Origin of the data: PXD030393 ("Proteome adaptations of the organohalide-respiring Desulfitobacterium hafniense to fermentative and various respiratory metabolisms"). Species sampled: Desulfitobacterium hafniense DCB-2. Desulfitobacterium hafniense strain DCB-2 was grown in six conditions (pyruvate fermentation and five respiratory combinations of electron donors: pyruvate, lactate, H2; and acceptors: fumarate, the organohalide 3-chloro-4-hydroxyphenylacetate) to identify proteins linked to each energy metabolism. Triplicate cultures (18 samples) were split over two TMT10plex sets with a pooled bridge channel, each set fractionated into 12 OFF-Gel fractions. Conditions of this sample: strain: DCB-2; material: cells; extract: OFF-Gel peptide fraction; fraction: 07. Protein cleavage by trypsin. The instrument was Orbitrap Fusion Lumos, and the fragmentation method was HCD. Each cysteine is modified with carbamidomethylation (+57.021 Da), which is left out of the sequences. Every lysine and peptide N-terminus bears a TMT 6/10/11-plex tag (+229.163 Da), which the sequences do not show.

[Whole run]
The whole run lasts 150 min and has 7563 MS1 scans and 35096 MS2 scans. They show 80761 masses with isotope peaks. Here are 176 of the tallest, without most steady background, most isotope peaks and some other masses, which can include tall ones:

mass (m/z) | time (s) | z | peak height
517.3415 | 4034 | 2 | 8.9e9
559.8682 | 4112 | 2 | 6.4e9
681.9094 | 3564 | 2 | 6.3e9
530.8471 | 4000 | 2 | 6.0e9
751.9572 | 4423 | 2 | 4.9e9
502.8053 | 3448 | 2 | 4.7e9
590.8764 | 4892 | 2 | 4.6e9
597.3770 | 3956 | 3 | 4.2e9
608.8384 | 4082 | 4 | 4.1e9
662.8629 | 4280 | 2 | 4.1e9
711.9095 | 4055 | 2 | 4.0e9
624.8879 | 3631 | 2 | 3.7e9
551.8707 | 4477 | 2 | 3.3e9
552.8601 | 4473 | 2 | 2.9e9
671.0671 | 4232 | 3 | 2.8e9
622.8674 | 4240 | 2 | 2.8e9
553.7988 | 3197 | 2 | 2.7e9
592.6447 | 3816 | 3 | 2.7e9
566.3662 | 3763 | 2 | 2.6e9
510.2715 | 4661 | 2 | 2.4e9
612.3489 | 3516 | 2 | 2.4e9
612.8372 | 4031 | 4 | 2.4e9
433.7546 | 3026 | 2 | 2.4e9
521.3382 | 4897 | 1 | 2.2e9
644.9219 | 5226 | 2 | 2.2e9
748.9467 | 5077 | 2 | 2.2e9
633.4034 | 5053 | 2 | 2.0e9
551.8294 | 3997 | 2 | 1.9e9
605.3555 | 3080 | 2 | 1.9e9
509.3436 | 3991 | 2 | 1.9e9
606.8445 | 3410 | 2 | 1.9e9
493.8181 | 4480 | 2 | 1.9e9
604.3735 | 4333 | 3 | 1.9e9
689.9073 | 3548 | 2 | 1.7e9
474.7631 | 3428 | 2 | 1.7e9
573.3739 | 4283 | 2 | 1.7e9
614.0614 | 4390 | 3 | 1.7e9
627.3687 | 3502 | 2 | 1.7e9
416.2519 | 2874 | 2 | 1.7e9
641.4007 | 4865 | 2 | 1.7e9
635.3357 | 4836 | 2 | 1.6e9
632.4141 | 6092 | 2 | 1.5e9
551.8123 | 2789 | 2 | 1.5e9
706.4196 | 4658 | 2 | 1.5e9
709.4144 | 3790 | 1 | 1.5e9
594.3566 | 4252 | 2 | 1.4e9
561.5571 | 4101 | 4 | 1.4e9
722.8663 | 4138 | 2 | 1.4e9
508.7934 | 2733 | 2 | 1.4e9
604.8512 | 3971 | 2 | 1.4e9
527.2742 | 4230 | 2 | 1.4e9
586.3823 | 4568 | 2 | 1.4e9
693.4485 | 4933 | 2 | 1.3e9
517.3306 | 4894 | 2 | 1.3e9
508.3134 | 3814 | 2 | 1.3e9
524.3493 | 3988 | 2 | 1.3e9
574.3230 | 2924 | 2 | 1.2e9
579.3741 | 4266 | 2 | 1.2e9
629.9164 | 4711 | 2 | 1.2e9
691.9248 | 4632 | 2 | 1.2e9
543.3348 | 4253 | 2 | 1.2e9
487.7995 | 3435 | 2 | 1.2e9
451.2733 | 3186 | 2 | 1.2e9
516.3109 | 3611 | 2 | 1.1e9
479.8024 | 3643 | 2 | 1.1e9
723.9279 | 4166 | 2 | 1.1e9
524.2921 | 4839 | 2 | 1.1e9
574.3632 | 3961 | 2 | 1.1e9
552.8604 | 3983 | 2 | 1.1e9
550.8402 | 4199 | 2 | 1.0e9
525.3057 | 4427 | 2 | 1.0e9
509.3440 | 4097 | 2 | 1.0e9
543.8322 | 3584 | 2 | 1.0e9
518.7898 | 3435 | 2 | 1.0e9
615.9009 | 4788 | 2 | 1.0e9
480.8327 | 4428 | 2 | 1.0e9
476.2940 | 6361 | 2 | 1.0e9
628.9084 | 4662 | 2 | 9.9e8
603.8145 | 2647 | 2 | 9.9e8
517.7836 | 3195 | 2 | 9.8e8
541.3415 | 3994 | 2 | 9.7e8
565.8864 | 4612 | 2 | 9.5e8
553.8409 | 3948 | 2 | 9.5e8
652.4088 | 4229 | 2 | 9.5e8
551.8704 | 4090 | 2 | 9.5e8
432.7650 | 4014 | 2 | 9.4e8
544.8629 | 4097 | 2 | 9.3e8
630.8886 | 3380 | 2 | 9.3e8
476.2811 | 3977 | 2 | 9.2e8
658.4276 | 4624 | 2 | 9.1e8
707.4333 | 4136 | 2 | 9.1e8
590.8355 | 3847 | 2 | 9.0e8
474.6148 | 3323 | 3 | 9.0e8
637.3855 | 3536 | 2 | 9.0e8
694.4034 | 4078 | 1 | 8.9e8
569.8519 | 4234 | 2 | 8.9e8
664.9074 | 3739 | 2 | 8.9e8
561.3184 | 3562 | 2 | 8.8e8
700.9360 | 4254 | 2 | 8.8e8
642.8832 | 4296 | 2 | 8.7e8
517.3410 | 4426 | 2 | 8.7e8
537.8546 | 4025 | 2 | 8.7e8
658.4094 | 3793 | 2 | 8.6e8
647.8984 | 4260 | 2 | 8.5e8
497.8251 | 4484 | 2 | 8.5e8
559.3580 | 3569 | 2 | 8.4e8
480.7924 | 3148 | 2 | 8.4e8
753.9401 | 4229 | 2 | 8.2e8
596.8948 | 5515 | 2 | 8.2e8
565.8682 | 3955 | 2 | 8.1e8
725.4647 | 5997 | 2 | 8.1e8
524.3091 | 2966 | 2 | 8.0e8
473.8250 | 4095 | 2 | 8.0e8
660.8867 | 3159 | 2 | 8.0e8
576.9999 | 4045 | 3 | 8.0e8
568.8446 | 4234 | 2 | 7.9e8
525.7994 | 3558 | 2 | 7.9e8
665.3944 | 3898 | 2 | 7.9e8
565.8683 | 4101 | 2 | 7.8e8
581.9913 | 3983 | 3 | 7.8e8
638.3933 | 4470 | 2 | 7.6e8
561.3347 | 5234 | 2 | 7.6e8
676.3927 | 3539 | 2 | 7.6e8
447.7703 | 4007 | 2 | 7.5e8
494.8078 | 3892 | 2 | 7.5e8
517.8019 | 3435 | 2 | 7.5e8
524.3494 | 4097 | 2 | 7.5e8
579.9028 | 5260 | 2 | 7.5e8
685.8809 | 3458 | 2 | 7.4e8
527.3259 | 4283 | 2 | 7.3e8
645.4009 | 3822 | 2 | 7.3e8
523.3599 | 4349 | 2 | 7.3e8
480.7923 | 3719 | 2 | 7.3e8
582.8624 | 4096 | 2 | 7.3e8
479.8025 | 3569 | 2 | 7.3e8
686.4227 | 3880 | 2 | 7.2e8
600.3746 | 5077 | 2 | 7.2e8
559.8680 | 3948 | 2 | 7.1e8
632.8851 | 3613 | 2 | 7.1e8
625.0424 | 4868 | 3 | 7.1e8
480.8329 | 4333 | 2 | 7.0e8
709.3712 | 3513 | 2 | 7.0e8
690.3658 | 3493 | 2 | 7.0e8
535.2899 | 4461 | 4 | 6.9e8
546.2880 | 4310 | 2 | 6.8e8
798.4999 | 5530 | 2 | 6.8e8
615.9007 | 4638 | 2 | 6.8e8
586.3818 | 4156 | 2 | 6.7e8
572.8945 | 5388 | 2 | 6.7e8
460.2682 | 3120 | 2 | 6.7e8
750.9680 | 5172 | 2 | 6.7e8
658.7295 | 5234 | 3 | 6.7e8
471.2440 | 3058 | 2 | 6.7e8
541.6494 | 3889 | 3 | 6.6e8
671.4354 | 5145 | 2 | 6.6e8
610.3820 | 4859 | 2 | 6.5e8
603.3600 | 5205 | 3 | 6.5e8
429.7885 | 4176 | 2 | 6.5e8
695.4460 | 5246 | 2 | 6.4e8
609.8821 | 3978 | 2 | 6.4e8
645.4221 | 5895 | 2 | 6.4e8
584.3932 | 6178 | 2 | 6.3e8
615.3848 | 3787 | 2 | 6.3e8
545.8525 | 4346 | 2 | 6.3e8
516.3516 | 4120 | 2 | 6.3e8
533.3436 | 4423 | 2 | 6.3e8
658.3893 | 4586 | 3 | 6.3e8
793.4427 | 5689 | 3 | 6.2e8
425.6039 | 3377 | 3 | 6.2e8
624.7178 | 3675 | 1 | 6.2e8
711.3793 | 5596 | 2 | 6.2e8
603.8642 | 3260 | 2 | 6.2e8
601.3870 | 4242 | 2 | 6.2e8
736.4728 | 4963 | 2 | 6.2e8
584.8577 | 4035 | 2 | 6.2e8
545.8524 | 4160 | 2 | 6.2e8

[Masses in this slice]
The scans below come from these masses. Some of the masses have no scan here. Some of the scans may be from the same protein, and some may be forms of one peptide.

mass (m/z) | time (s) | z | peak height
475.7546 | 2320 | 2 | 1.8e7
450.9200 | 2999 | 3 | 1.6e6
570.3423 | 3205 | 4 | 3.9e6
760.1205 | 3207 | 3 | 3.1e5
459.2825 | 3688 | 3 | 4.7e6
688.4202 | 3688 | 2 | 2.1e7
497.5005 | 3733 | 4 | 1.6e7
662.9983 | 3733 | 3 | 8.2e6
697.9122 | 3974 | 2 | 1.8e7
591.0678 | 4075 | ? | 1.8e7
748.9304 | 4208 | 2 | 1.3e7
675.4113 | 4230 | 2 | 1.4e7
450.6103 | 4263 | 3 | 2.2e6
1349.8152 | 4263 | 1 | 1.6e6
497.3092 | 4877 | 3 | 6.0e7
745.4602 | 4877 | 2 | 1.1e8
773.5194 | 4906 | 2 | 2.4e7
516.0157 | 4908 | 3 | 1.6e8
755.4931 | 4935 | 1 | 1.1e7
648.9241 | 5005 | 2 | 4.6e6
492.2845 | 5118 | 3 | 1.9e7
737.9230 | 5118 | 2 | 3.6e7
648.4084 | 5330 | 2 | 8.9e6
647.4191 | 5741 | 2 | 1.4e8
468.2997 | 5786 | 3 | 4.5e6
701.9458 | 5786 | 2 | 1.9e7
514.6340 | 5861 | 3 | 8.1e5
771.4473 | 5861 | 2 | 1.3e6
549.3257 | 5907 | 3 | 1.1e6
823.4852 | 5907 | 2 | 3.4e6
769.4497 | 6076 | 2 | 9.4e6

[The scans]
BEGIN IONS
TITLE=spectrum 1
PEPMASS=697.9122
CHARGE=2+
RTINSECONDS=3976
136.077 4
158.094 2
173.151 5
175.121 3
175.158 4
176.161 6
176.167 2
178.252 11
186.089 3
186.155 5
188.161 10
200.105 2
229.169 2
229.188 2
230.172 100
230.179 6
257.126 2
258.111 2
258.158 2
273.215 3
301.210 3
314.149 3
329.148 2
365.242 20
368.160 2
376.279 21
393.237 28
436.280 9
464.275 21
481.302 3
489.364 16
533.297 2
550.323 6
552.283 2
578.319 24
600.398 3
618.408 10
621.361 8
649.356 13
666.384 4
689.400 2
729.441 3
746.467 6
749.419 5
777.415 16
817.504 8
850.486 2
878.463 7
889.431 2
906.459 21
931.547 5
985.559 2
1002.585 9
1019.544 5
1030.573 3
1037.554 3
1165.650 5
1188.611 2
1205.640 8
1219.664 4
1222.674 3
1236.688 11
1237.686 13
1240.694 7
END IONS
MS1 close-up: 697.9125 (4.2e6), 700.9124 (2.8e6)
Best match: YANAQQ[Deamidated]LK (99%)
Source protein: FAD linked oxidase domain protein (Dhaf_4383, B8FVI6)
Fragment assignments: 136.08 is immonium Y; 158.09 is internal AN-CO; 186.09 is internal AN; 200.11 is internal AQ; 230.17 is whole tag; 257.13 is internal ANA; 258.11 is internal QQ[Deamidated]; 314.15 is internal NAQ; 329.15 is internal AQQ[Deamidated]; 365.24 is a1; 376.28 is y1; 393.24 is b1; 436.28 is a2; 464.28 is b2; 489.36 is y2; 550.32 is a3; 578.32 is b3; 600.40 is y3-H2O; 618.41 is y3; 621.36 is a4; 649.36 is b4; 689.40 is precursor-NH3 2+; 729.44 is y4-NH3; 746.47 is y4; 749.42 is a5; 777.42 is b5; 817.50 is y5; 878.46 is a6; 889.43 is b6-NH3; 906.46 is b6; 931.55 is y6; 985.56 is y7-NH3; 1002.59 is y7; 1019.54 is b7

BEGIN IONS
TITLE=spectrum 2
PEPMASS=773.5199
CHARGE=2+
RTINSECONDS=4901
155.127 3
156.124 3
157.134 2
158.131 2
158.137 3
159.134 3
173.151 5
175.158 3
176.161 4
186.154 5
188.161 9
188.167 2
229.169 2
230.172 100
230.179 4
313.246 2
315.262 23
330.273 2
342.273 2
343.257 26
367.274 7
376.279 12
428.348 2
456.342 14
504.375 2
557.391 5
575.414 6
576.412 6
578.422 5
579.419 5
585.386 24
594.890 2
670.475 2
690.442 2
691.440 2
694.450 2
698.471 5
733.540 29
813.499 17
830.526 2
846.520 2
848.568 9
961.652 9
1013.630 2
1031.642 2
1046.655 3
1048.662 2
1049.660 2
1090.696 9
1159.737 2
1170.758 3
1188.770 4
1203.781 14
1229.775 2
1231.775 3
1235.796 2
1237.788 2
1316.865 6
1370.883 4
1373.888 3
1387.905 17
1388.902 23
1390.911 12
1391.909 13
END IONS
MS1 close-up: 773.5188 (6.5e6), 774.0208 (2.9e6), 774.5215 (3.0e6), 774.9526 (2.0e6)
Best match: ILEIDKK (99%)
Source protein: FAD linked oxidase domain protein (Dhaf_4383, B8FVI6)
Fragment assignments: 230.17 is whole tag; 315.26 is a1; 343.26 is b1; 376.28 is y1; 428.35 is a2; 456.34 is b2; 557.39 is a3; 585.39 is b3; 670.48 is a4; 698.47 is b4; 733.54 is y2; 813.50 is b5; 848.57 is y3; 961.65 is y4; 1090.70 is y5; 1170.76 is b6; 1203.78 is y6

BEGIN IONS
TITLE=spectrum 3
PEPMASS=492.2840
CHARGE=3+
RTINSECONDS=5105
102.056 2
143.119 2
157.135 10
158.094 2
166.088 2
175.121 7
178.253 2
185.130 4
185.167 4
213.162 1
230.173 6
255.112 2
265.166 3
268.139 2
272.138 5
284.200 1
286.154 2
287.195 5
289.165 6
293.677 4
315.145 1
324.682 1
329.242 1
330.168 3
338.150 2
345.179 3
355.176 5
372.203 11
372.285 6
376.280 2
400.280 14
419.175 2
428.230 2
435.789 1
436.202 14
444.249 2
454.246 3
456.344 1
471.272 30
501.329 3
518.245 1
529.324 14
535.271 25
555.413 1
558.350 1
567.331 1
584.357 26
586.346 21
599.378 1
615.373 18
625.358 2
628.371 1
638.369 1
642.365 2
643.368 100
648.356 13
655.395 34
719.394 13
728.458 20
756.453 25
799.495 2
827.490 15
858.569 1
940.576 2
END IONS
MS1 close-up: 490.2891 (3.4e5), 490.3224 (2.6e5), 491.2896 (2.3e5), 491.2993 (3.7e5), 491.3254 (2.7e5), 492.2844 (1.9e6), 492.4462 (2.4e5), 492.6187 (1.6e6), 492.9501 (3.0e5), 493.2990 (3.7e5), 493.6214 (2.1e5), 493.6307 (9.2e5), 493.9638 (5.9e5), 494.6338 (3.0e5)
Best match: GLEGGIALVM[Oxidation]NR (99%)
Source protein: FAD linked oxidase domain protein (Dhaf_4383, B8FVI6)
Fragment assignments: 102.06 is immonium E; 157.14 is internal IA-CO; 158.09 is y1-NH3; 175.12 is y1; 185.13 is internal IA; 185.17 is internal LV-CO; 213.16 is internal LV; 230.17 is whole tag; 268.14 is y4 2+; 272.14 is y2-NH3; 284.20 is internal ALV; 287.20 is b1; 289.17 is y2; 324.68 is y5 2+; 372.20 is y3-CH4SO; 372.29 is a2; 400.28 is b2; 419.18 is y3-NH3; 436.20 is y3; 471.27 is y4-CH4SO; 501.33 is a3; 518.25 is y4-NH3; 529.32 is b3; 535.27 is y4; 558.35 is a4; 584.36 is y5-CH4SO; 586.35 is b4; 615.37 is a5; 625.36 is b5-H2O; 643.37 is b5; 648.36 is y5; 655.40 is y6-CH4SO; 719.39 is y6; 728.46 is a6; 756.45 is b6; 799.50 is a7; 827.49 is b7; 940.58 is b8

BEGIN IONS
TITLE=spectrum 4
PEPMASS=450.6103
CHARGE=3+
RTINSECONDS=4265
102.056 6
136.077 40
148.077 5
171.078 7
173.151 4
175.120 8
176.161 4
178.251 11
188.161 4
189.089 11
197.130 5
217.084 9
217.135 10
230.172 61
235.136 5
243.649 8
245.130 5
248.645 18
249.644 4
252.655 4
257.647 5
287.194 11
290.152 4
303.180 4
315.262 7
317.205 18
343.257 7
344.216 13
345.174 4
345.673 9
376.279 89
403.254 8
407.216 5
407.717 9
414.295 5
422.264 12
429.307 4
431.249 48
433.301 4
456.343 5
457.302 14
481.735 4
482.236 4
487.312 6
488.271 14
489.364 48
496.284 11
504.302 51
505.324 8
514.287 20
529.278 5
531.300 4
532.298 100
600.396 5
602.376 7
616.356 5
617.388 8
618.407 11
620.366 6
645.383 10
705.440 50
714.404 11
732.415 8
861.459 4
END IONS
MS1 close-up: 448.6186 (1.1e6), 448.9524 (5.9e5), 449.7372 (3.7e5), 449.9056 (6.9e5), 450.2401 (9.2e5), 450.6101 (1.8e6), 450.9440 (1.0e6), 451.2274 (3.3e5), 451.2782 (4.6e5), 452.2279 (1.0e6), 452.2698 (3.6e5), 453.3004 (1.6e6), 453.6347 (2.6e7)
Best match: SNTISELK (99%)
Source protein: FAD linked oxidase domain protein (Dhaf_4383, B8FVI6)
Fragment assignments: 102.06 is immonium E; 189.09 is internal SE-CO; 217.08 is internal SE; 230.17 is whole tag; 317.21 is b1; 344.22 is y4-H2O 2+; 376.28 is y1; 403.25 is a2; 431.25 is b2; 489.36 is y2; 504.30 is a3; 514.29 is b3-H2O; 532.30 is b3; 600.40 is y3-H2O; 617.39 is a4; 618.41 is y3; 645.38 is b4; 705.44 is y4; 714.40 is b5-H2O; 732.42 is b5; 861.46 is b6

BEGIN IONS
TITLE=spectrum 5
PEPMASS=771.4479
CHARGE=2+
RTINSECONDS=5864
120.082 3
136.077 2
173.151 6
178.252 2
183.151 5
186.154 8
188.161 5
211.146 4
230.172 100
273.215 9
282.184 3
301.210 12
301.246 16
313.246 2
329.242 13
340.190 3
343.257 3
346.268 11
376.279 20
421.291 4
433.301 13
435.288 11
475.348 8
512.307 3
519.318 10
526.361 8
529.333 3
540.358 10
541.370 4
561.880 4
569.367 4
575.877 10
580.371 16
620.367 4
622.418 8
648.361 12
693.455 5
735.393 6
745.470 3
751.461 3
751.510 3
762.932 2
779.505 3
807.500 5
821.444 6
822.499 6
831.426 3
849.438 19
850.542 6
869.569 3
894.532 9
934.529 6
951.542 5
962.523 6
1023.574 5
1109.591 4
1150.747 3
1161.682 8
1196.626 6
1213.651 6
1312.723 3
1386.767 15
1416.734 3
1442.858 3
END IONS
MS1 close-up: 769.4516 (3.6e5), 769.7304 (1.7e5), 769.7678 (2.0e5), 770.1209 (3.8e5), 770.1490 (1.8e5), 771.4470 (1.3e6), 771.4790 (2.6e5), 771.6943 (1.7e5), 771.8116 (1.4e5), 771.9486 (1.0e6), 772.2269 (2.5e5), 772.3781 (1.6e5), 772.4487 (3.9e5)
Best match: VW[Trp->Kynurenin]ESNIFGK (90%)
Source protein: Stage IV sporulation protein A (Dhaf_3378, B8G2P6)
Fragment assignments: 120.08 is immonium F; 230.17 is whole tag; 301.25 is a1; 329.24 is b1; 376.28 is y1; 433.30 is y2; 519.32 is b2; 580.37 is y3; 620.37 is a3; 648.36 is b3; 693.46 is y4; 735.39 is b4; 762.93 is precursor-NH3 2+; 807.50 is y5; 821.44 is a5; 831.43 is b5-H2O; 849.44 is b5; 894.53 is y6; 934.53 is a6; 962.52 is b6; 1023.57 is y7; 1109.59 is b7; 1196.63 is y8-NH3; 1213.65 is y8

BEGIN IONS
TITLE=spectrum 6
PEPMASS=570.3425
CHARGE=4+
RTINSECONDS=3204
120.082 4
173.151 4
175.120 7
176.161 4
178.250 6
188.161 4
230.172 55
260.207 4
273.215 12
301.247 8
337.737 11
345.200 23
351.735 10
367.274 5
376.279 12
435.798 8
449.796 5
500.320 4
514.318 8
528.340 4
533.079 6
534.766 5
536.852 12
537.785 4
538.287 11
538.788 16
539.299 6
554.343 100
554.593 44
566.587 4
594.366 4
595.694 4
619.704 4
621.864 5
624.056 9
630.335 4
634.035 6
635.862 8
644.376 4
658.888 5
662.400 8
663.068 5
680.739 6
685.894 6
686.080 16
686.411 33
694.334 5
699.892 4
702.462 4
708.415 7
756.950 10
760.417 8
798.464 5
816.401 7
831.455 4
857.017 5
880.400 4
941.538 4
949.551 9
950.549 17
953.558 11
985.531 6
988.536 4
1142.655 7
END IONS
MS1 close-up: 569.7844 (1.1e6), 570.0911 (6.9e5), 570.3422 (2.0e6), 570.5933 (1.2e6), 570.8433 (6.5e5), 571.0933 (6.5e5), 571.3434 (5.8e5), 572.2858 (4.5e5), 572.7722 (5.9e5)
Best match: DKPVEDQQM[Oxidation]KK (90%)
Source protein: Peptidyl-prolyl cis-trans isomerase (Dhaf_2997, B8FYU7)
Fragment assignments: 230.17 is whole tag; 345.20 is b1; 351.74 is b2 2+; 367.27 is y2 2+; 376.28 is y1; 449.80 is b4 2+; 514.32 is b5 2+; 554.34 is precursor-CH4SO 4+; 554.59 is precursor-CH4SO 4+ 13C; 635.86 is b7 2+; 699.89 is b8 2+; 702.46 is b2; 1142.66 is b6

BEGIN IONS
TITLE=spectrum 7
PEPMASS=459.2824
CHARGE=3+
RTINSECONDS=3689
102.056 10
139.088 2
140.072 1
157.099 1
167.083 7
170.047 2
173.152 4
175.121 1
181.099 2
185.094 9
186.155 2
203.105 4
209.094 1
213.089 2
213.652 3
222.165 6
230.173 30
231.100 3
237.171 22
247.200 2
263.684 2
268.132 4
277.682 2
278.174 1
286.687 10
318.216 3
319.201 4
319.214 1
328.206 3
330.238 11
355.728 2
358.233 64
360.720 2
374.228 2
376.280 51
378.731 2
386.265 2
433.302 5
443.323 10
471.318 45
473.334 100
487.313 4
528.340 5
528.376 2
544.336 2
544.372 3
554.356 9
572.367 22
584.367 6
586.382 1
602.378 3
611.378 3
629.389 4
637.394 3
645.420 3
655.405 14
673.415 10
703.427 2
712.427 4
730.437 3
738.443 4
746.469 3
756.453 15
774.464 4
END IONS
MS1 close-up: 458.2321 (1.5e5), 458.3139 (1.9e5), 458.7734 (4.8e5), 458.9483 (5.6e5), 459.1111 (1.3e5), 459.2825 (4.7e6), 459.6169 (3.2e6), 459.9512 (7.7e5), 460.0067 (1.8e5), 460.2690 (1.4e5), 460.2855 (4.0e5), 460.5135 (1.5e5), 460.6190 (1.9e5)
Best match: QITTTEPK (99%)
Source protein: Stage IV sporulation protein A (Dhaf_3378, B8G2P6)
Fragment assignments: 102.06 is immonium E; 185.09 is internal TT-H2O; 203.11 is internal TT; 213.09 is internal TE-H2O; 230.17 is whole tag; 231.10 is internal TE; 237.17 is y2 2+; 330.24 is a1; 358.23 is b1; 376.28 is y1; 443.32 is a2; 471.32 is b2; 473.33 is y2; 544.37 is a3; 554.36 is b3-H2O; 572.37 is b3; 584.37 is y3-H2O; 602.38 is y3; 645.42 is a4; 655.41 is b4-H2O; 673.42 is b4; 703.43 is y4; 746.47 is a5; 756.45 is b5-H2O; 774.46 is b5

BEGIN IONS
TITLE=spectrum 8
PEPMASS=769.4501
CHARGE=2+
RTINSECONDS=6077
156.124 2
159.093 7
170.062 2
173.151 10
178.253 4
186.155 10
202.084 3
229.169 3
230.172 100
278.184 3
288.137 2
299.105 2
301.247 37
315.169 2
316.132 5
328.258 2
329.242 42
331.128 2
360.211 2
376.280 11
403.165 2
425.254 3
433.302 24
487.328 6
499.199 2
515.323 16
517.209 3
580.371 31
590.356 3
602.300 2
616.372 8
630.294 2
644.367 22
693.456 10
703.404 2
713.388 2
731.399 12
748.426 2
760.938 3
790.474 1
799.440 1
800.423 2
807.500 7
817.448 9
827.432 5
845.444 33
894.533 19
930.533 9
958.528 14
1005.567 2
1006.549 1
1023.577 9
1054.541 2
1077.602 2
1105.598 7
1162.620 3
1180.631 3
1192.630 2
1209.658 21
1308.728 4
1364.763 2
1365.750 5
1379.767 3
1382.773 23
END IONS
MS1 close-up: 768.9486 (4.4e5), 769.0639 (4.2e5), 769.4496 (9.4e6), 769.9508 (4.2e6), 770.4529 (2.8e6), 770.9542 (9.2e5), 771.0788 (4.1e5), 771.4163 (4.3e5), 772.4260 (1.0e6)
Against scan 5, this peptide measures about 4.00 Da lighter. Recurring here: that scan's b1, y1, y2, y3, y4, y5, y6 and y7. Shifted by that mass: that scan's b2 to 515.32, b3 to 644.37, b4 to 731.40, b5 to 845.44, b6 to 958.53.
Best match: VWESNIFGK (99%)
Source protein: Stage IV sporulation protein A (Dhaf_3378, B8G2P6)
Fragment assignments: 159.09 is immonium W; 202.08 is internal SN; 230.17 is whole tag; 288.14 is internal WE-CO; 301.25 is a1; 315.17 is internal SNI; 316.13 is internal WE; 329.24 is b1; 331.13 is internal ESN; 376.28 is y1; 403.17 is internal WES; 433.30 is y2; 487.33 is a2; 515.32 is b2; 517.21 is internal WESN; 580.37 is y3; 616.37 is a3; 644.37 is b3; 693.46 is y4; 703.40 is a4; 713.39 is b4-H2O; 731.40 is b4; 760.94 is precursor-NH3 2+; 790.47 is y5-NH3; 807.50 is y5; 817.45 is a5; 827.43 is b5-H2O; 845.44 is b5; 894.53 is y6; 930.53 is a6; 958.53 is b6; 1005.57 is y7-H2O; 1006.55 is y7-NH3; 1023.58 is y7; 1077.60 is a7; 1105.60 is b7; 1162.62 is b8; 1192.63 is y8-NH3; 1209.66 is y8

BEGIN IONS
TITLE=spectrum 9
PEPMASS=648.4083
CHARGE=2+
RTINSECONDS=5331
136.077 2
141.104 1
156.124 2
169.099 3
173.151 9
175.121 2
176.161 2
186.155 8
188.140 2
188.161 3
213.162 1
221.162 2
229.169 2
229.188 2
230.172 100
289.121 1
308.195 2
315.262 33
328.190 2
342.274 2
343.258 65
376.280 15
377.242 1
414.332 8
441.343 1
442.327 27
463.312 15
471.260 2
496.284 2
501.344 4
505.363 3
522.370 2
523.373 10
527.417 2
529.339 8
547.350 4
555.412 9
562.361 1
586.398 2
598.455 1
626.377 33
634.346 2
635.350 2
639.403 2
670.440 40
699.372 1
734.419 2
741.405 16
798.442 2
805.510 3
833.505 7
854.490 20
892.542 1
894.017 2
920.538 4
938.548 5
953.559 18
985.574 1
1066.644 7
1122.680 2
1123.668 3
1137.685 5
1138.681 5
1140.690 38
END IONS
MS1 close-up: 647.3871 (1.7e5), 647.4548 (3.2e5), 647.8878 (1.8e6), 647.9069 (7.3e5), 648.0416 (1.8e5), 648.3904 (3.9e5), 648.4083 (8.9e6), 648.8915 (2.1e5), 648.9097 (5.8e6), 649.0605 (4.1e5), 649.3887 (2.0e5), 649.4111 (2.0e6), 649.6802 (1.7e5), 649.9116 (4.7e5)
Best match: LVLDYSK (99%)
Source protein: Stage IV sporulation protein A (Dhaf_3378, B8G2P6)
Fragment assignments: 136.08 is immonium Y; 213.16 is internal VL; 230.17 is whole tag; 315.26 is a1; 328.19 is internal VLD; 343.26 is b1; 376.28 is y1; 414.33 is a2; 442.33 is b2; 463.31 is y2; 527.42 is a3; 555.41 is b3; 626.38 is y3; 639.40 is precursor-H2O 2+; 670.44 is b4; 741.41 is y4; 805.51 is a5; 833.51 is b5; 854.49 is y5; 892.54 is a6; 920.54 is b6; 953.56 is y6

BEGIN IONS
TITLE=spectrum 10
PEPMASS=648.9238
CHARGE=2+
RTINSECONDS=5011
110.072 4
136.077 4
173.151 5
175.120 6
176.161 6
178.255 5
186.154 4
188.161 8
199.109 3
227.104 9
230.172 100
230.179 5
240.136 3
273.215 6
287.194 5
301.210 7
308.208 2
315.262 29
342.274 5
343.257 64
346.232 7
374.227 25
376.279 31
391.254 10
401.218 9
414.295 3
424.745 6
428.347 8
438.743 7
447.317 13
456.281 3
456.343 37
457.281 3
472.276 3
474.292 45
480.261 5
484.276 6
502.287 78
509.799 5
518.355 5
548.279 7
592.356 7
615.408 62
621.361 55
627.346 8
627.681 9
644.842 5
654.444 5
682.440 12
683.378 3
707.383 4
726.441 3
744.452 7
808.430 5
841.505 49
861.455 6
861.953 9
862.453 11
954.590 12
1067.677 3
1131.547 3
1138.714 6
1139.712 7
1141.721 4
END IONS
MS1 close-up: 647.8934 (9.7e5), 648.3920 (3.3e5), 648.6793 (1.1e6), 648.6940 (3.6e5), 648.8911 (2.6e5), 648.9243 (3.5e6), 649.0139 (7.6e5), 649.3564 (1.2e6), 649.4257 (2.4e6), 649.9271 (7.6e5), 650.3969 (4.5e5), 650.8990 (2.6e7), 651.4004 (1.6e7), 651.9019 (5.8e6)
Best match: LLPQ[Deamidated]PAAK (99%)
Source protein: FAD linked oxidase domain protein (Dhaf_4383, B8FVI6)
Fragment assignments: 230.17 is whole tag; 240.14 is internal PAA; 308.21 is y4 2+; 315.26 is a1; 343.26 is b1; 376.28 is y1; 428.35 is a2; 447.32 is y2; 456.34 is b2; 518.36 is y3; 615.41 is y4; 654.44 is a4; 682.44 is b4; 744.45 is y5; 841.51 is y6; 954.59 is y7

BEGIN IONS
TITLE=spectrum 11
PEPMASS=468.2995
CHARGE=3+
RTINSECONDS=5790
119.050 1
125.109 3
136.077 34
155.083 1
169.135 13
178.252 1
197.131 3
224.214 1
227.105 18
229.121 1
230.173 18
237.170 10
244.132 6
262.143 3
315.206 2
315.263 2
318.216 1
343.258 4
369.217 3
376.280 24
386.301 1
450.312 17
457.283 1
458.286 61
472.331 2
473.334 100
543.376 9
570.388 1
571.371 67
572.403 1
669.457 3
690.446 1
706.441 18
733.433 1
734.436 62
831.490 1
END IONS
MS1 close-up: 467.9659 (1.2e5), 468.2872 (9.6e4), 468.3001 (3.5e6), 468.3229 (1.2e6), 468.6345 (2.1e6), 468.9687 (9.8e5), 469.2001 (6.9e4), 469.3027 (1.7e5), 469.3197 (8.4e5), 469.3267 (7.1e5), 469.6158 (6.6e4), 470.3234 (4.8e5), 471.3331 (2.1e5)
Best match: LDLYPVPK (99%)
Source protein: Nitrate reductase gamma subunit (Dhaf_0248, B8G0P7)
Fragment assignments: 136.08 is immonium Y; 169.14 is internal PV-CO; 197.13 is internal PV; 229.12 is internal DL; 230.17 is whole tag; 237.17 is y2 2+; 315.26 is a1; 343.26 is b1; 376.28 is y1; 458.29 is b2; 473.33 is y2; 543.38 is a3; 571.37 is b3; 572.40 is y3; 669.46 is y4; 706.44 is a4; 734.44 is b4; 831.49 is b5

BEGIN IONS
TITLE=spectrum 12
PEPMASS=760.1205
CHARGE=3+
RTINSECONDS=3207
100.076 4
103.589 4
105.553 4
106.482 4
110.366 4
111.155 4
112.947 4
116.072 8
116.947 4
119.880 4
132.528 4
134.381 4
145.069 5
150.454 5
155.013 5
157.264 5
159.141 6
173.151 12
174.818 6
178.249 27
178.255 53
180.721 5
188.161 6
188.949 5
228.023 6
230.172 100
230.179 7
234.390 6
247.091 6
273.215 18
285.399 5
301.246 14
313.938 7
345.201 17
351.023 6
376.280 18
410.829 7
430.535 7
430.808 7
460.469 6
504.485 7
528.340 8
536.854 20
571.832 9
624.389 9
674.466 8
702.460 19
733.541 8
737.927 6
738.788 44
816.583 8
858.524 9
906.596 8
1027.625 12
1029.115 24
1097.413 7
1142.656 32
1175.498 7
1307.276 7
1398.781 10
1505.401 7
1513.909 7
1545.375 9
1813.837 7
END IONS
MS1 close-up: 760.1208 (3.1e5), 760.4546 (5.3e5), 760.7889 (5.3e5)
Same neutral mass as scan 6, in a different charge state and at about the same time. The peaks in common include scan 6's b1, b2, b6 and y1.
Best match: DKPVEDQQM[Oxidation]KK (99%)
Source protein: Peptidyl-prolyl cis-trans isomerase (Dhaf_2997, B8FYU7)
Fragment assignments: 230.17 is whole tag; 345.20 is b1; 376.28 is y1; 571.83 is b6 2+; 674.47 is a2; 702.46 is b2; 733.54 is y2; 738.79 is precursor-CH4SO 3+; 816.58 is y3-CH4SO; 1027.63 is b5; 1142.66 is b6; 1398.78 is b8

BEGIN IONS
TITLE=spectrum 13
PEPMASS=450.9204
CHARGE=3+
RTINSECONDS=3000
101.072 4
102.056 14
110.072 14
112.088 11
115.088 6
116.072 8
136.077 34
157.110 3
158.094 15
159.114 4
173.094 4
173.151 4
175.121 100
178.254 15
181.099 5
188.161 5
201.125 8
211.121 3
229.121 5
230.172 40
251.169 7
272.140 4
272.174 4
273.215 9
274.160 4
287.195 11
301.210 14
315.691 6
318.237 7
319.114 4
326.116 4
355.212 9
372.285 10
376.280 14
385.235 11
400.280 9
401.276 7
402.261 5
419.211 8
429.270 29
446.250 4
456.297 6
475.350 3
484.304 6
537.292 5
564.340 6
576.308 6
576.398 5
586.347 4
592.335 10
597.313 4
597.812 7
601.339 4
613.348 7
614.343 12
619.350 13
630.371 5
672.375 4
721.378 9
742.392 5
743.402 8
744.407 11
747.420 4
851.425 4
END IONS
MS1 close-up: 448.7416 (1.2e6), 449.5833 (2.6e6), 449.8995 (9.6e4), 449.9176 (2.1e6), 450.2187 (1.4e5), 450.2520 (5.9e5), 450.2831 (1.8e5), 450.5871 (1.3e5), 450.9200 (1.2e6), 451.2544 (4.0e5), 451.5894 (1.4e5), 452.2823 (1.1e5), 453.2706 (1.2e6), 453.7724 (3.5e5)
Best match: AQYEEVARR (99%)
Fragment assignments: 101.07 is immonium Q; 102.06 is immonium E; 112.09 is immonium R-NH3; 136.08 is immonium Y; 157.11 is y1-H2O; 158.09 is y1-NH3; 175.12 is y1; 201.13 is internal EV-CO; 229.12 is internal EV; 230.17 is whole tag; 251.17 is y4 2+; 273.22 is a1; 301.21 is b1; 315.69 is y5 2+; 385.24 is y3-NH3; 401.28 is a2; 402.26 is y3; 429.27 is b2; 484.30 is y4-NH3; 564.34 is a3; 592.34 is b3; 613.35 is y5-NH3; 630.37 is y5; 721.38 is b4; 742.39 is y6-NH3

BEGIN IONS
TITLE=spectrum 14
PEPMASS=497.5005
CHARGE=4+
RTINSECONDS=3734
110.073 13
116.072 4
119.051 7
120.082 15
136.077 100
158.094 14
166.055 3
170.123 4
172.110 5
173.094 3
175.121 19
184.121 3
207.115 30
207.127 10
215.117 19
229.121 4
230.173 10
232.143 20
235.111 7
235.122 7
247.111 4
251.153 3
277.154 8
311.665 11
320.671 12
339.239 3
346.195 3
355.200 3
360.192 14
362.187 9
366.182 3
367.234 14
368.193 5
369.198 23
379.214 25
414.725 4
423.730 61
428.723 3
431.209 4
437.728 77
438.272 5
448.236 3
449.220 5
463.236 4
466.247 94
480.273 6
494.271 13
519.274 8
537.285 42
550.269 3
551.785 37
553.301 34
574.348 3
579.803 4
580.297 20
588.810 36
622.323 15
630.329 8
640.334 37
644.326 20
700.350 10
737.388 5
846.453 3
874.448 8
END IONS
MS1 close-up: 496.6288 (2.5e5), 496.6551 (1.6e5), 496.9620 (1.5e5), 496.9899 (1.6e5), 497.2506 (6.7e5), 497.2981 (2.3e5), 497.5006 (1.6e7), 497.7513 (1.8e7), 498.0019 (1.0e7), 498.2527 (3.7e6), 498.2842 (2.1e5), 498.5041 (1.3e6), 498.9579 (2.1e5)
Best match: HADSPHLDGQYASFGR (99%)
Source protein: Peptidyl-prolyl cis-trans isomerase (Dhaf_2997, B8FYU7)
Fragment assignments: 110.07 is immonium H; 120.08 is immonium F; 136.08 is immonium Y; 158.09 is y1-NH3; 175.12 is y1; 184.12 is b1 2+; 207.12 is internal YA-CO; 207.13 is internal PH-CO; 215.12 is y2-NH3; 229.12 is internal LD; 230.17 is whole tag; 232.14 is y2; 235.11 is internal YA; 235.12 is internal PH; 251.15 is internal HL; 277.15 is b3 2+; 311.67 is b4-H2O 2+; 320.67 is b4 2+; 339.24 is a1; 360.19 is b5-H2O 2+; 362.19 is y3-NH3; 366.18 is internal HLD; 367.23 is b1; 368.19 is b8 3+; 369.20 is b5 2+; 379.21 is y3; 428.72 is b6-H2O 2+; 437.73 is b6 2+; 438.27 is b2; 448.24 is y4-H2O; 449.22 is y4-NH3; 463.24 is internal PHLD; 466.25 is y4; 494.27 is b7 2+; 519.27 is y5-H2O; 537.29 is y5; 551.79 is b8 2+; 553.30 is b3; 580.30 is b9 2+; 622.32 is b4-H2O; 640.33 is b4; 644.33 is b10 2+; 700.35 is y6; 737.39 is b5; 846.45 is a6; 874.45 is b6

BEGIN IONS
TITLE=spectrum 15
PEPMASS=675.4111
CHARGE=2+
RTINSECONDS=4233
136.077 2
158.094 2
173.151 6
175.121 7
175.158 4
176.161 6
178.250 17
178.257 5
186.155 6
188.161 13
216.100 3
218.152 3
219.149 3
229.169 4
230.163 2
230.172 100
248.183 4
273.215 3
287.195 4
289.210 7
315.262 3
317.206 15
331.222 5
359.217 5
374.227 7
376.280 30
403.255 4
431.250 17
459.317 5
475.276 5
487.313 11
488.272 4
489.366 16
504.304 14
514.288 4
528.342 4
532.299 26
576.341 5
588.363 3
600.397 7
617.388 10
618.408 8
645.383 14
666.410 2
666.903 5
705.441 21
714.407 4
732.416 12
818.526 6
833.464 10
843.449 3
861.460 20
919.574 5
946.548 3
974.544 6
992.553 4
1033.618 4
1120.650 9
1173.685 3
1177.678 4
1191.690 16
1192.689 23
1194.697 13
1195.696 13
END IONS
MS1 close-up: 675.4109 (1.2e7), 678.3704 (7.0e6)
The same neutral mass as scan 4, in a different charge state. Recurring here: that scan's b3, b4, b5, b6, y1, y2, y3 and y4.
Best match: SNTISELK (99%)
Source protein: FAD linked oxidase domain protein (Dhaf_4383, B8FVI6)
Fragment assignments: 216.10 is internal NT; 230.17 is whole tag; 289.21 is a1; 317.21 is b1; 376.28 is y1; 403.26 is a2; 431.25 is b2; 489.37 is y2; 504.30 is a3; 514.29 is b3-H2O; 532.30 is b3; 600.40 is y3-H2O; 617.39 is a4; 618.41 is y3; 645.38 is b4; 666.41 is precursor-H2O 2+; 666.90 is precursor-NH3 2+; 705.44 is y4; 714.41 is b5-H2O; 732.42 is b5; 818.53 is y5; 833.46 is a6; 843.45 is b6-H2O; 861.46 is b6; 919.57 is y6; 946.55 is a7; 974.54 is b7; 1033.62 is y7

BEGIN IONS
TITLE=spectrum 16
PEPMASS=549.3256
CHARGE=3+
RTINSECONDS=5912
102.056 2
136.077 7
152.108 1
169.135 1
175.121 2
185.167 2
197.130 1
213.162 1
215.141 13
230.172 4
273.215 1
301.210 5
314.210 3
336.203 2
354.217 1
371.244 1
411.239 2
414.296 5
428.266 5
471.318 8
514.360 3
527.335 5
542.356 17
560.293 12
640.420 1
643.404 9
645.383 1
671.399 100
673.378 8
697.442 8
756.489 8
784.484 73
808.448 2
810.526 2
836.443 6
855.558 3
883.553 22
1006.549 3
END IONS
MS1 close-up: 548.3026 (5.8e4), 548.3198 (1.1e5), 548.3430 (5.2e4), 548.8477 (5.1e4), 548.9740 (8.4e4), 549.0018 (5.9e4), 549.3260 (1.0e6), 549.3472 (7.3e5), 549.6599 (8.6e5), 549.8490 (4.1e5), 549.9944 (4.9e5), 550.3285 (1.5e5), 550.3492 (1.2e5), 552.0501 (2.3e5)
Best match: TGGDIYLGIVGPVR (99%)
Source protein: Stage IV sporulation protein A (Dhaf_3378, B8G2P6)
Fragment assignments: 136.08 is immonium Y; 175.12 is y1; 230.17 is whole tag; 354.22 is y3-NH3; 371.24 is y3; 411.24 is y4-NH3; 428.27 is y4; 527.34 is y5; 560.29 is b4; 640.42 is y6; 645.38 is a5; 673.38 is b5; 697.44 is y7; 808.45 is a6; 810.53 is y8; 836.44 is b6; 1006.55 is b8

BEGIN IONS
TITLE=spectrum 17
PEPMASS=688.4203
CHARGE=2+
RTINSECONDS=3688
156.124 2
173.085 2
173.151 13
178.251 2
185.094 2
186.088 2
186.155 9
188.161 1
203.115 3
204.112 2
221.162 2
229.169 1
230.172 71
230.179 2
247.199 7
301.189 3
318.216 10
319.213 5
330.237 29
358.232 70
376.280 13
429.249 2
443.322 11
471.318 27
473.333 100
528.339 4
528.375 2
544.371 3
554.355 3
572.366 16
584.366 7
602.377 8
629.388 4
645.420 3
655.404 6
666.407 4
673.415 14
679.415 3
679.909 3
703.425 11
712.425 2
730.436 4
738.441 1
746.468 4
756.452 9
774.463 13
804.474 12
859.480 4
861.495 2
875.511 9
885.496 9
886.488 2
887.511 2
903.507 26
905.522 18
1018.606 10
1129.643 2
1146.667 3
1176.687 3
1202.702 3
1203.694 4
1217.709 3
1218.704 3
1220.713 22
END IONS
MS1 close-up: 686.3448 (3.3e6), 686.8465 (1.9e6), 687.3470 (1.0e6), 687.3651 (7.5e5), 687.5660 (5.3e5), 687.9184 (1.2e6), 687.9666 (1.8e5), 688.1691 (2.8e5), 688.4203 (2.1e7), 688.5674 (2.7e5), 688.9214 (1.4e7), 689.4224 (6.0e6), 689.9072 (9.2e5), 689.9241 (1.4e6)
The same neutral mass as scan 7, in a different charge state and at about the same time. Recurring here: scan 7's b2, b3, b4, b5, y1, y2, y3 and y4.
Best match: QITTTEPK (99%)
Source protein: Stage IV sporulation protein A (Dhaf_3378, B8G2P6)
Fragment assignments: 230.17 is whole tag; 330.24 is a1; 358.23 is b1; 376.28 is y1; 443.32 is a2; 471.32 is b2; 473.33 is y2; 544.37 is a3; 554.36 is b3-H2O; 572.37 is b3; 584.37 is y3-H2O; 602.38 is y3; 645.42 is a4; 655.40 is b4-H2O; 673.42 is b4; 679.42 is precursor-H2O 2+; 679.91 is precursor-NH3 2+; 703.43 is y4; 746.47 is a5; 756.45 is b5-H2O; 774.46 is b5; 804.47 is y5; 875.51 is a6; 885.50 is b6-H2O; 886.49 is b6-NH3; 887.51 is y6-H2O; 903.51 is b6; 905.52 is y6; 1018.61 is y7

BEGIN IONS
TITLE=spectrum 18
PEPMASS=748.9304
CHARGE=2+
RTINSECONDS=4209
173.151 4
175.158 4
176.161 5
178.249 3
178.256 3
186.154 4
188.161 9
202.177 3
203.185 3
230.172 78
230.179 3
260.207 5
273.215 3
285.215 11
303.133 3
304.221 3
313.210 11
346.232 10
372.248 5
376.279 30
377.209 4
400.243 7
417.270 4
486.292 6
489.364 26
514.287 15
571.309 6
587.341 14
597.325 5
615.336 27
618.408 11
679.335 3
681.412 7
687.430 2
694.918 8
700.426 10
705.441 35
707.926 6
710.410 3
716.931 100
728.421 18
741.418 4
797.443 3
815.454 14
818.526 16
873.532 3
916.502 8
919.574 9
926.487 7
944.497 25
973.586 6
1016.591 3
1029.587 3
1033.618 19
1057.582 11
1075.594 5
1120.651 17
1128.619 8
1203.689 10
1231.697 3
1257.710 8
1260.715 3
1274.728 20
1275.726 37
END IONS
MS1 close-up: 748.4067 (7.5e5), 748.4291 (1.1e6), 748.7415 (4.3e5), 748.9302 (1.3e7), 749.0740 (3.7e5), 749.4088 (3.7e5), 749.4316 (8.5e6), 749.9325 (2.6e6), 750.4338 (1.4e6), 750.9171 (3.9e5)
Compared with scan 4, this peptide measures about 147.04 Da heavier. Shared peaks include that scan's y1, y2, y3 and y4. Moved by the same mass: that scan's b3 to 679.34 (b4 here).
Best match: M[Oxidation]SNTISELK (99%)
Source protein: FAD linked oxidase domain protein (Dhaf_4383, B8FVI6)
Fragment assignments: 230.17 is whole tag; 303.13 is internal SNT; 376.28 is y1; 377.21 is b1; 400.24 is b2-CH4SO; 489.36 is y2; 514.29 is b3-CH4SO; 615.34 is b4-CH4SO; 618.41 is y3; 679.34 is b4; 687.43 is y4-H2O; 705.44 is y4; 716.93 is precursor-CH4SO 2+; 728.42 is b5-CH4SO; 815.45 is b6-CH4SO; 818.53 is y5; 919.57 is y6; 944.50 is b7-CH4SO; 1016.59 is y7-NH3; 1033.62 is y7; 1057.58 is b8-CH4SO; 1120.65 is y8

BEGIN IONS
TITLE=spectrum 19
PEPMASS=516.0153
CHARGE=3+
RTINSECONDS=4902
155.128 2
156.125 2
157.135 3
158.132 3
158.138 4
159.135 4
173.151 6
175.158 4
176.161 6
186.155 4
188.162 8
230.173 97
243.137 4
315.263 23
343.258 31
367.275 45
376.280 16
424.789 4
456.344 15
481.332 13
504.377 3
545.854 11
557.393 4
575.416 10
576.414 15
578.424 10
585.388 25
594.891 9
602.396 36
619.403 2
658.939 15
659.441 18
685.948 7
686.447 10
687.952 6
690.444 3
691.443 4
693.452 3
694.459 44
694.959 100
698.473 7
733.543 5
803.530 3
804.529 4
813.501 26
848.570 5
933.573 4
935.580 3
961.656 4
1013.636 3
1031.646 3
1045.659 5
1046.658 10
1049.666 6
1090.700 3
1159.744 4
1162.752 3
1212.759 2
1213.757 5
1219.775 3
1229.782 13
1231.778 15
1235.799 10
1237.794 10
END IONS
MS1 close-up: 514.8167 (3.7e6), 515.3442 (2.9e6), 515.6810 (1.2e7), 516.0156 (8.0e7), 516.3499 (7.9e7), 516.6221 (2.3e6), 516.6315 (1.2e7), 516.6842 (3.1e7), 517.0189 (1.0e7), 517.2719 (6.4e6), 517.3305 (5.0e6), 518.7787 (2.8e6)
Same neutral mass as scan 2, at another charge and at about the same time. Recurring here: that scan's b3, b4, b5, y1, y2, y3, y4 and y5.
Best match: ILEIDKK (99%)
Source protein: FAD linked oxidase domain protein (Dhaf_4383, B8FVI6)
Fragment assignments: 230.17 is whole tag; 315.26 is a1; 343.26 is b1; 367.28 is y2 2+; 376.28 is y1; 424.79 is y3 2+; 456.34 is b2; 481.33 is y4 2+; 545.85 is y5 2+; 557.39 is a3; 585.39 is b3; 602.40 is y6 2+; 698.47 is b4; 733.54 is y2; 813.50 is b5; 848.57 is y3; 961.66 is y4; 1090.70 is y5

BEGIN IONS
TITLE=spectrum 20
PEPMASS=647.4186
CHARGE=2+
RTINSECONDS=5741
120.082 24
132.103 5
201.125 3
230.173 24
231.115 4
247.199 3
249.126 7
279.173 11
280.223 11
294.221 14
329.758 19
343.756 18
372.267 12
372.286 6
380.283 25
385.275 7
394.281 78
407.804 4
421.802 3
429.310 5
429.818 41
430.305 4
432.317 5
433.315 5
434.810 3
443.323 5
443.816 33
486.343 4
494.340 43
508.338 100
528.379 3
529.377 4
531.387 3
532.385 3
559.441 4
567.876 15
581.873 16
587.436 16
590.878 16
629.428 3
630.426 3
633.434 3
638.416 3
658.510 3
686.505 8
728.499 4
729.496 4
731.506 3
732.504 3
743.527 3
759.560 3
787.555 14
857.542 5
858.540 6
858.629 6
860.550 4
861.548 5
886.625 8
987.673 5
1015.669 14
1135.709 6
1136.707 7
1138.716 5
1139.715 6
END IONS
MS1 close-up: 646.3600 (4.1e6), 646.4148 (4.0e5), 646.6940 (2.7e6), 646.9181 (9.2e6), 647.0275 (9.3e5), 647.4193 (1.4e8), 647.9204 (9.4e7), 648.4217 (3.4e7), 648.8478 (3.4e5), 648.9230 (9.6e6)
Best match: KVTVEFI (99%)
Source protein: Peptidyl-prolyl cis-trans isomerase (Dhaf_2997, B8FYU7)
Fragment assignments: 120.08 is immonium F; 132.10 is y1; 230.17 is whole tag; 279.17 is y2; 434.81 is b4-H2O 2+; 443.82 is b4 2+; 508.34 is b5 2+; 559.44 is a1; 581.87 is b6 2+; 587.44 is b1; 638.42 is precursor-H2O 2+; 658.51 is a2; 686.51 is b2; 759.56 is a3; 787.56 is b3; 858.63 is a4; 886.63 is b4; 987.67 is a5; 1015.67 is b5

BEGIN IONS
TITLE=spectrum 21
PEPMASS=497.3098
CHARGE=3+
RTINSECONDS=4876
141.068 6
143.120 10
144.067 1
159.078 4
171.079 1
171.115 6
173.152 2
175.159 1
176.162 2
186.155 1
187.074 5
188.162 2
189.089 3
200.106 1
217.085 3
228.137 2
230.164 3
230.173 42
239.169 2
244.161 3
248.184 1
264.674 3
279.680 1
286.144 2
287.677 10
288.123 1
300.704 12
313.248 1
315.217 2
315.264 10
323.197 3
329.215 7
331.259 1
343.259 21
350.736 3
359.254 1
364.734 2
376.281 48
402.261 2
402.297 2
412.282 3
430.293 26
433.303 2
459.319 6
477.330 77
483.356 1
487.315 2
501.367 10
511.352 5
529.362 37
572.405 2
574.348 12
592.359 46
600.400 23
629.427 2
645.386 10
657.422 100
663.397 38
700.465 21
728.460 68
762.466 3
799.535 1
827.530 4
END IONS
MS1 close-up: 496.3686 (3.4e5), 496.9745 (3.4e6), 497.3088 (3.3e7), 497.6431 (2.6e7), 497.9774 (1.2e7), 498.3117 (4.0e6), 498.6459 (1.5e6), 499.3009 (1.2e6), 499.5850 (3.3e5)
Best match: ISVAGAVADTK (99%)
Source protein: FAD linked oxidase domain protein (Dhaf_4383, B8FVI6)
Fragment assignments: 143.12 is internal VA-CO; 159.08 is internal AD-CO; 171.12 is internal VA; 187.07 is internal AD; 189.09 is internal DT-CO; 200.11 is internal AGA; 217.09 is internal DT; 228.14 is internal VAG; 230.16 is y2-H2O 2+; 230.17 is whole tag; 239.17 is y2 2+; 286.14 is internal VAD; 287.68 is y3-H2O 2+; 288.12 is internal ADT; 315.26 is a1; 323.20 is y4-H2O 2+; 343.26 is b1; 359.25 is y1-NH3; 376.28 is y1; 402.30 is a2; 412.28 is b2-H2O; 430.29 is b2; 459.32 is y2-H2O; 477.33 is y2; 501.37 is a3; 511.35 is b3-H2O; 529.36 is b3; 572.41 is a4; 574.35 is y3-H2O; 592.36 is y3; 600.40 is b4; 629.43 is a5; 645.39 is y4-H2O; 657.42 is b5; 663.40 is y4; 700.47 is a6; 728.46 is b6; 762.47 is y5; 799.54 is a7; 827.53 is b7

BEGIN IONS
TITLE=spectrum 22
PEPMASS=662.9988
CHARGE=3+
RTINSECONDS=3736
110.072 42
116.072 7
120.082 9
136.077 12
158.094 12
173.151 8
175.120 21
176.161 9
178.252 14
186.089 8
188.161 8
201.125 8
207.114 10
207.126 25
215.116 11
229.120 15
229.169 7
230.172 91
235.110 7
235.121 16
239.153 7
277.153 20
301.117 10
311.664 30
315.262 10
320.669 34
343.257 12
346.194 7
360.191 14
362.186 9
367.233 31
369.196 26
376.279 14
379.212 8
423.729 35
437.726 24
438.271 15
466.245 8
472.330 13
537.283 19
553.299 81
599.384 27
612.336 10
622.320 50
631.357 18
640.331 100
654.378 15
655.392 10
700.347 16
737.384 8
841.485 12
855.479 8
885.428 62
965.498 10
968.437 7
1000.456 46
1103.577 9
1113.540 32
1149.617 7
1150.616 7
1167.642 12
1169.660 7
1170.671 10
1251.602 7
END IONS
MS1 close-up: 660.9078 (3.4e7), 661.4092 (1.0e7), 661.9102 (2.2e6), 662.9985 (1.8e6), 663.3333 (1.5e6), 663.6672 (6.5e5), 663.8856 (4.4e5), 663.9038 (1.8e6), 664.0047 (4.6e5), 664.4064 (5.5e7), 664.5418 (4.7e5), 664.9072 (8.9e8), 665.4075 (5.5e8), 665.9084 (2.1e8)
The same neutral mass as scan 14, in a different charge state and at about the same time. The peaks in common include scan 14's b5, b5 2+, b6 2+, y1, y3, y4, y5 and y6.
Best match: HADSPHLDGQYASFGR (99%)
Source protein: Peptidyl-prolyl cis-trans isomerase (Dhaf_2997, B8FYU7)
Fragment assignments: 110.07 is immonium H; 120.08 is immonium F; 136.08 is immonium Y; 158.09 is y1-NH3; 175.12 is y1; 186.09 is internal GQ; 201.13 is internal LD-CO; 207.11 is internal YA-CO; 207.13 is internal PH-CO; 215.12 is y2-NH3; 229.12 is internal LD; 230.17 is whole tag; 235.11 is internal YA; 235.12 is internal PH; 277.15 is b3 2+; 301.12 is internal DGQ; 311.66 is b4-H2O 2+; 320.67 is b4 2+; 360.19 is b5-H2O 2+; 362.19 is y3-NH3; 367.23 is b1; 369.20 is b5 2+; 379.21 is y3; 437.73 is b6 2+; 438.27 is b2; 466.25 is y4; 537.28 is y5; 553.30 is b3; 612.34 is a4; 622.32 is b4-H2O; 640.33 is b4; 700.35 is y6; 737.38 is b5; 885.43 is y8; 1000.46 is y9; 1113.54 is y10

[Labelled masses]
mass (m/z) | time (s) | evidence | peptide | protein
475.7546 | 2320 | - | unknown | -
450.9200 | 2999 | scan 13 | AQYEEVARR | -
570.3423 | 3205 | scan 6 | DKPVEDQQM[Oxidation]KK | Peptidyl-prolyl cis-trans isomerase (B8FYU7)
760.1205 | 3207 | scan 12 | DKPVEDQQM[Oxidation]KK | Peptidyl-prolyl cis-trans isomerase (B8FYU7)
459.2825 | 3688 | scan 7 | QITTTEPK | Stage IV sporulation protein A (B8G2P6)
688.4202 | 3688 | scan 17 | QITTTEPK | Stage IV sporulation protein A (B8G2P6)
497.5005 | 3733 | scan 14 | HADSPHLDGQYASFGR | Peptidyl-prolyl cis-trans isomerase (B8FYU7)
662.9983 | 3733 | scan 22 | HADSPHLDGQYASFGR | Peptidyl-prolyl cis-trans isomerase (B8FYU7)
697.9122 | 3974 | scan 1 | YANAQQ[Deamidated]LK | FAD linked oxidase domain protein (B8FVI6)
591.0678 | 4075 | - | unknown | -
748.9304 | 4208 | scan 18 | M[Oxidation]SNTISELK | FAD linked oxidase domain protein (B8FVI6)
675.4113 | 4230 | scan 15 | SNTISELK | FAD linked oxidase domain protein (B8FVI6)
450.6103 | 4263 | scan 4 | SNTISELK | FAD linked oxidase domain protein (B8FVI6)
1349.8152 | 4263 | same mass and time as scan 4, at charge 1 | SNTISELK | FAD linked oxidase domain protein (B8FVI6)
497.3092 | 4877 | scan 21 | ISVAGAVADTK | FAD linked oxidase domain protein (B8FVI6)
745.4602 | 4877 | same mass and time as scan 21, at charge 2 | ISVAGAVADTK | FAD linked oxidase domain protein (B8FVI6)
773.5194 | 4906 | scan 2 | ILEIDKK | FAD linked oxidase domain protein (B8FVI6)
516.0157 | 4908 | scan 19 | ILEIDKK | FAD linked oxidase domain protein (B8FVI6)
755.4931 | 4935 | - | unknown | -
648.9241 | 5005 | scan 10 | LLPQ[Deamidated]PAAK | FAD linked oxidase domain protein (B8FVI6)
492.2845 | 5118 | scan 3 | GLEGGIALVM[Oxidation]NR | FAD linked oxidase domain protein (B8FVI6)
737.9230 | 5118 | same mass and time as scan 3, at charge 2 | GLEGGIALVM[Oxidation]NR | FAD linked oxidase domain protein (B8FVI6)
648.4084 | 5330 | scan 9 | LVLDYSK | Stage IV sporulation protein A (B8G2P6)
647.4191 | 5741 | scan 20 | KVTVEFI | Peptidyl-prolyl cis-trans isomerase (B8FYU7)
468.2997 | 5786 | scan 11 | LDLYPVPK | Nitrate reductase gamma subunit (B8G0P7)
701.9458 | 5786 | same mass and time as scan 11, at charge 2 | LDLYPVPK | Nitrate reductase gamma subunit (B8G0P7)
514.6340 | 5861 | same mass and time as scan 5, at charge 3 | VW[Trp->Kynurenin]ESNIFGK | Stage IV sporulation protein A (B8G2P6)
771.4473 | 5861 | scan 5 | VW[Trp->Kynurenin]ESNIFGK | Stage IV sporulation protein A (B8G2P6)
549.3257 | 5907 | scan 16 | TGGDIYLGIVGPVR | Stage IV sporulation protein A (B8G2P6)
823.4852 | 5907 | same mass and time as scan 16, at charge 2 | TGGDIYLGIVGPVR | Stage IV sporulation protein A (B8G2P6)
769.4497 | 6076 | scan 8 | VWESNIFGK | Stage IV sporulation protein A (B8G2P6)

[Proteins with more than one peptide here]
- Scans 1, 2, 3, 4, 10, 15, 18, 19 and 21: 7 peptides of FAD linked oxidase domain protein (Dhaf_4383, B8FVI6). These scans cover residues 1-9, 52-82, 86-92 and 202-209 of its 430 residues.
- Scans 5, 7, 8, 9, 16 and 17: 4 peptides of Stage IV sporulation protein A (Dhaf_3378, B8G2P6). These scans cover residues 14-27, 67-74, 341-347 and 441-449 of its 494 residues.
- Scans 6, 12, 14, 20 and 22: 3 peptides of Peptidyl-prolyl cis-trans isomerase (Dhaf_2997, B8FYU7). These scans cover residues 118-133 and 153-169 of its 169 residues.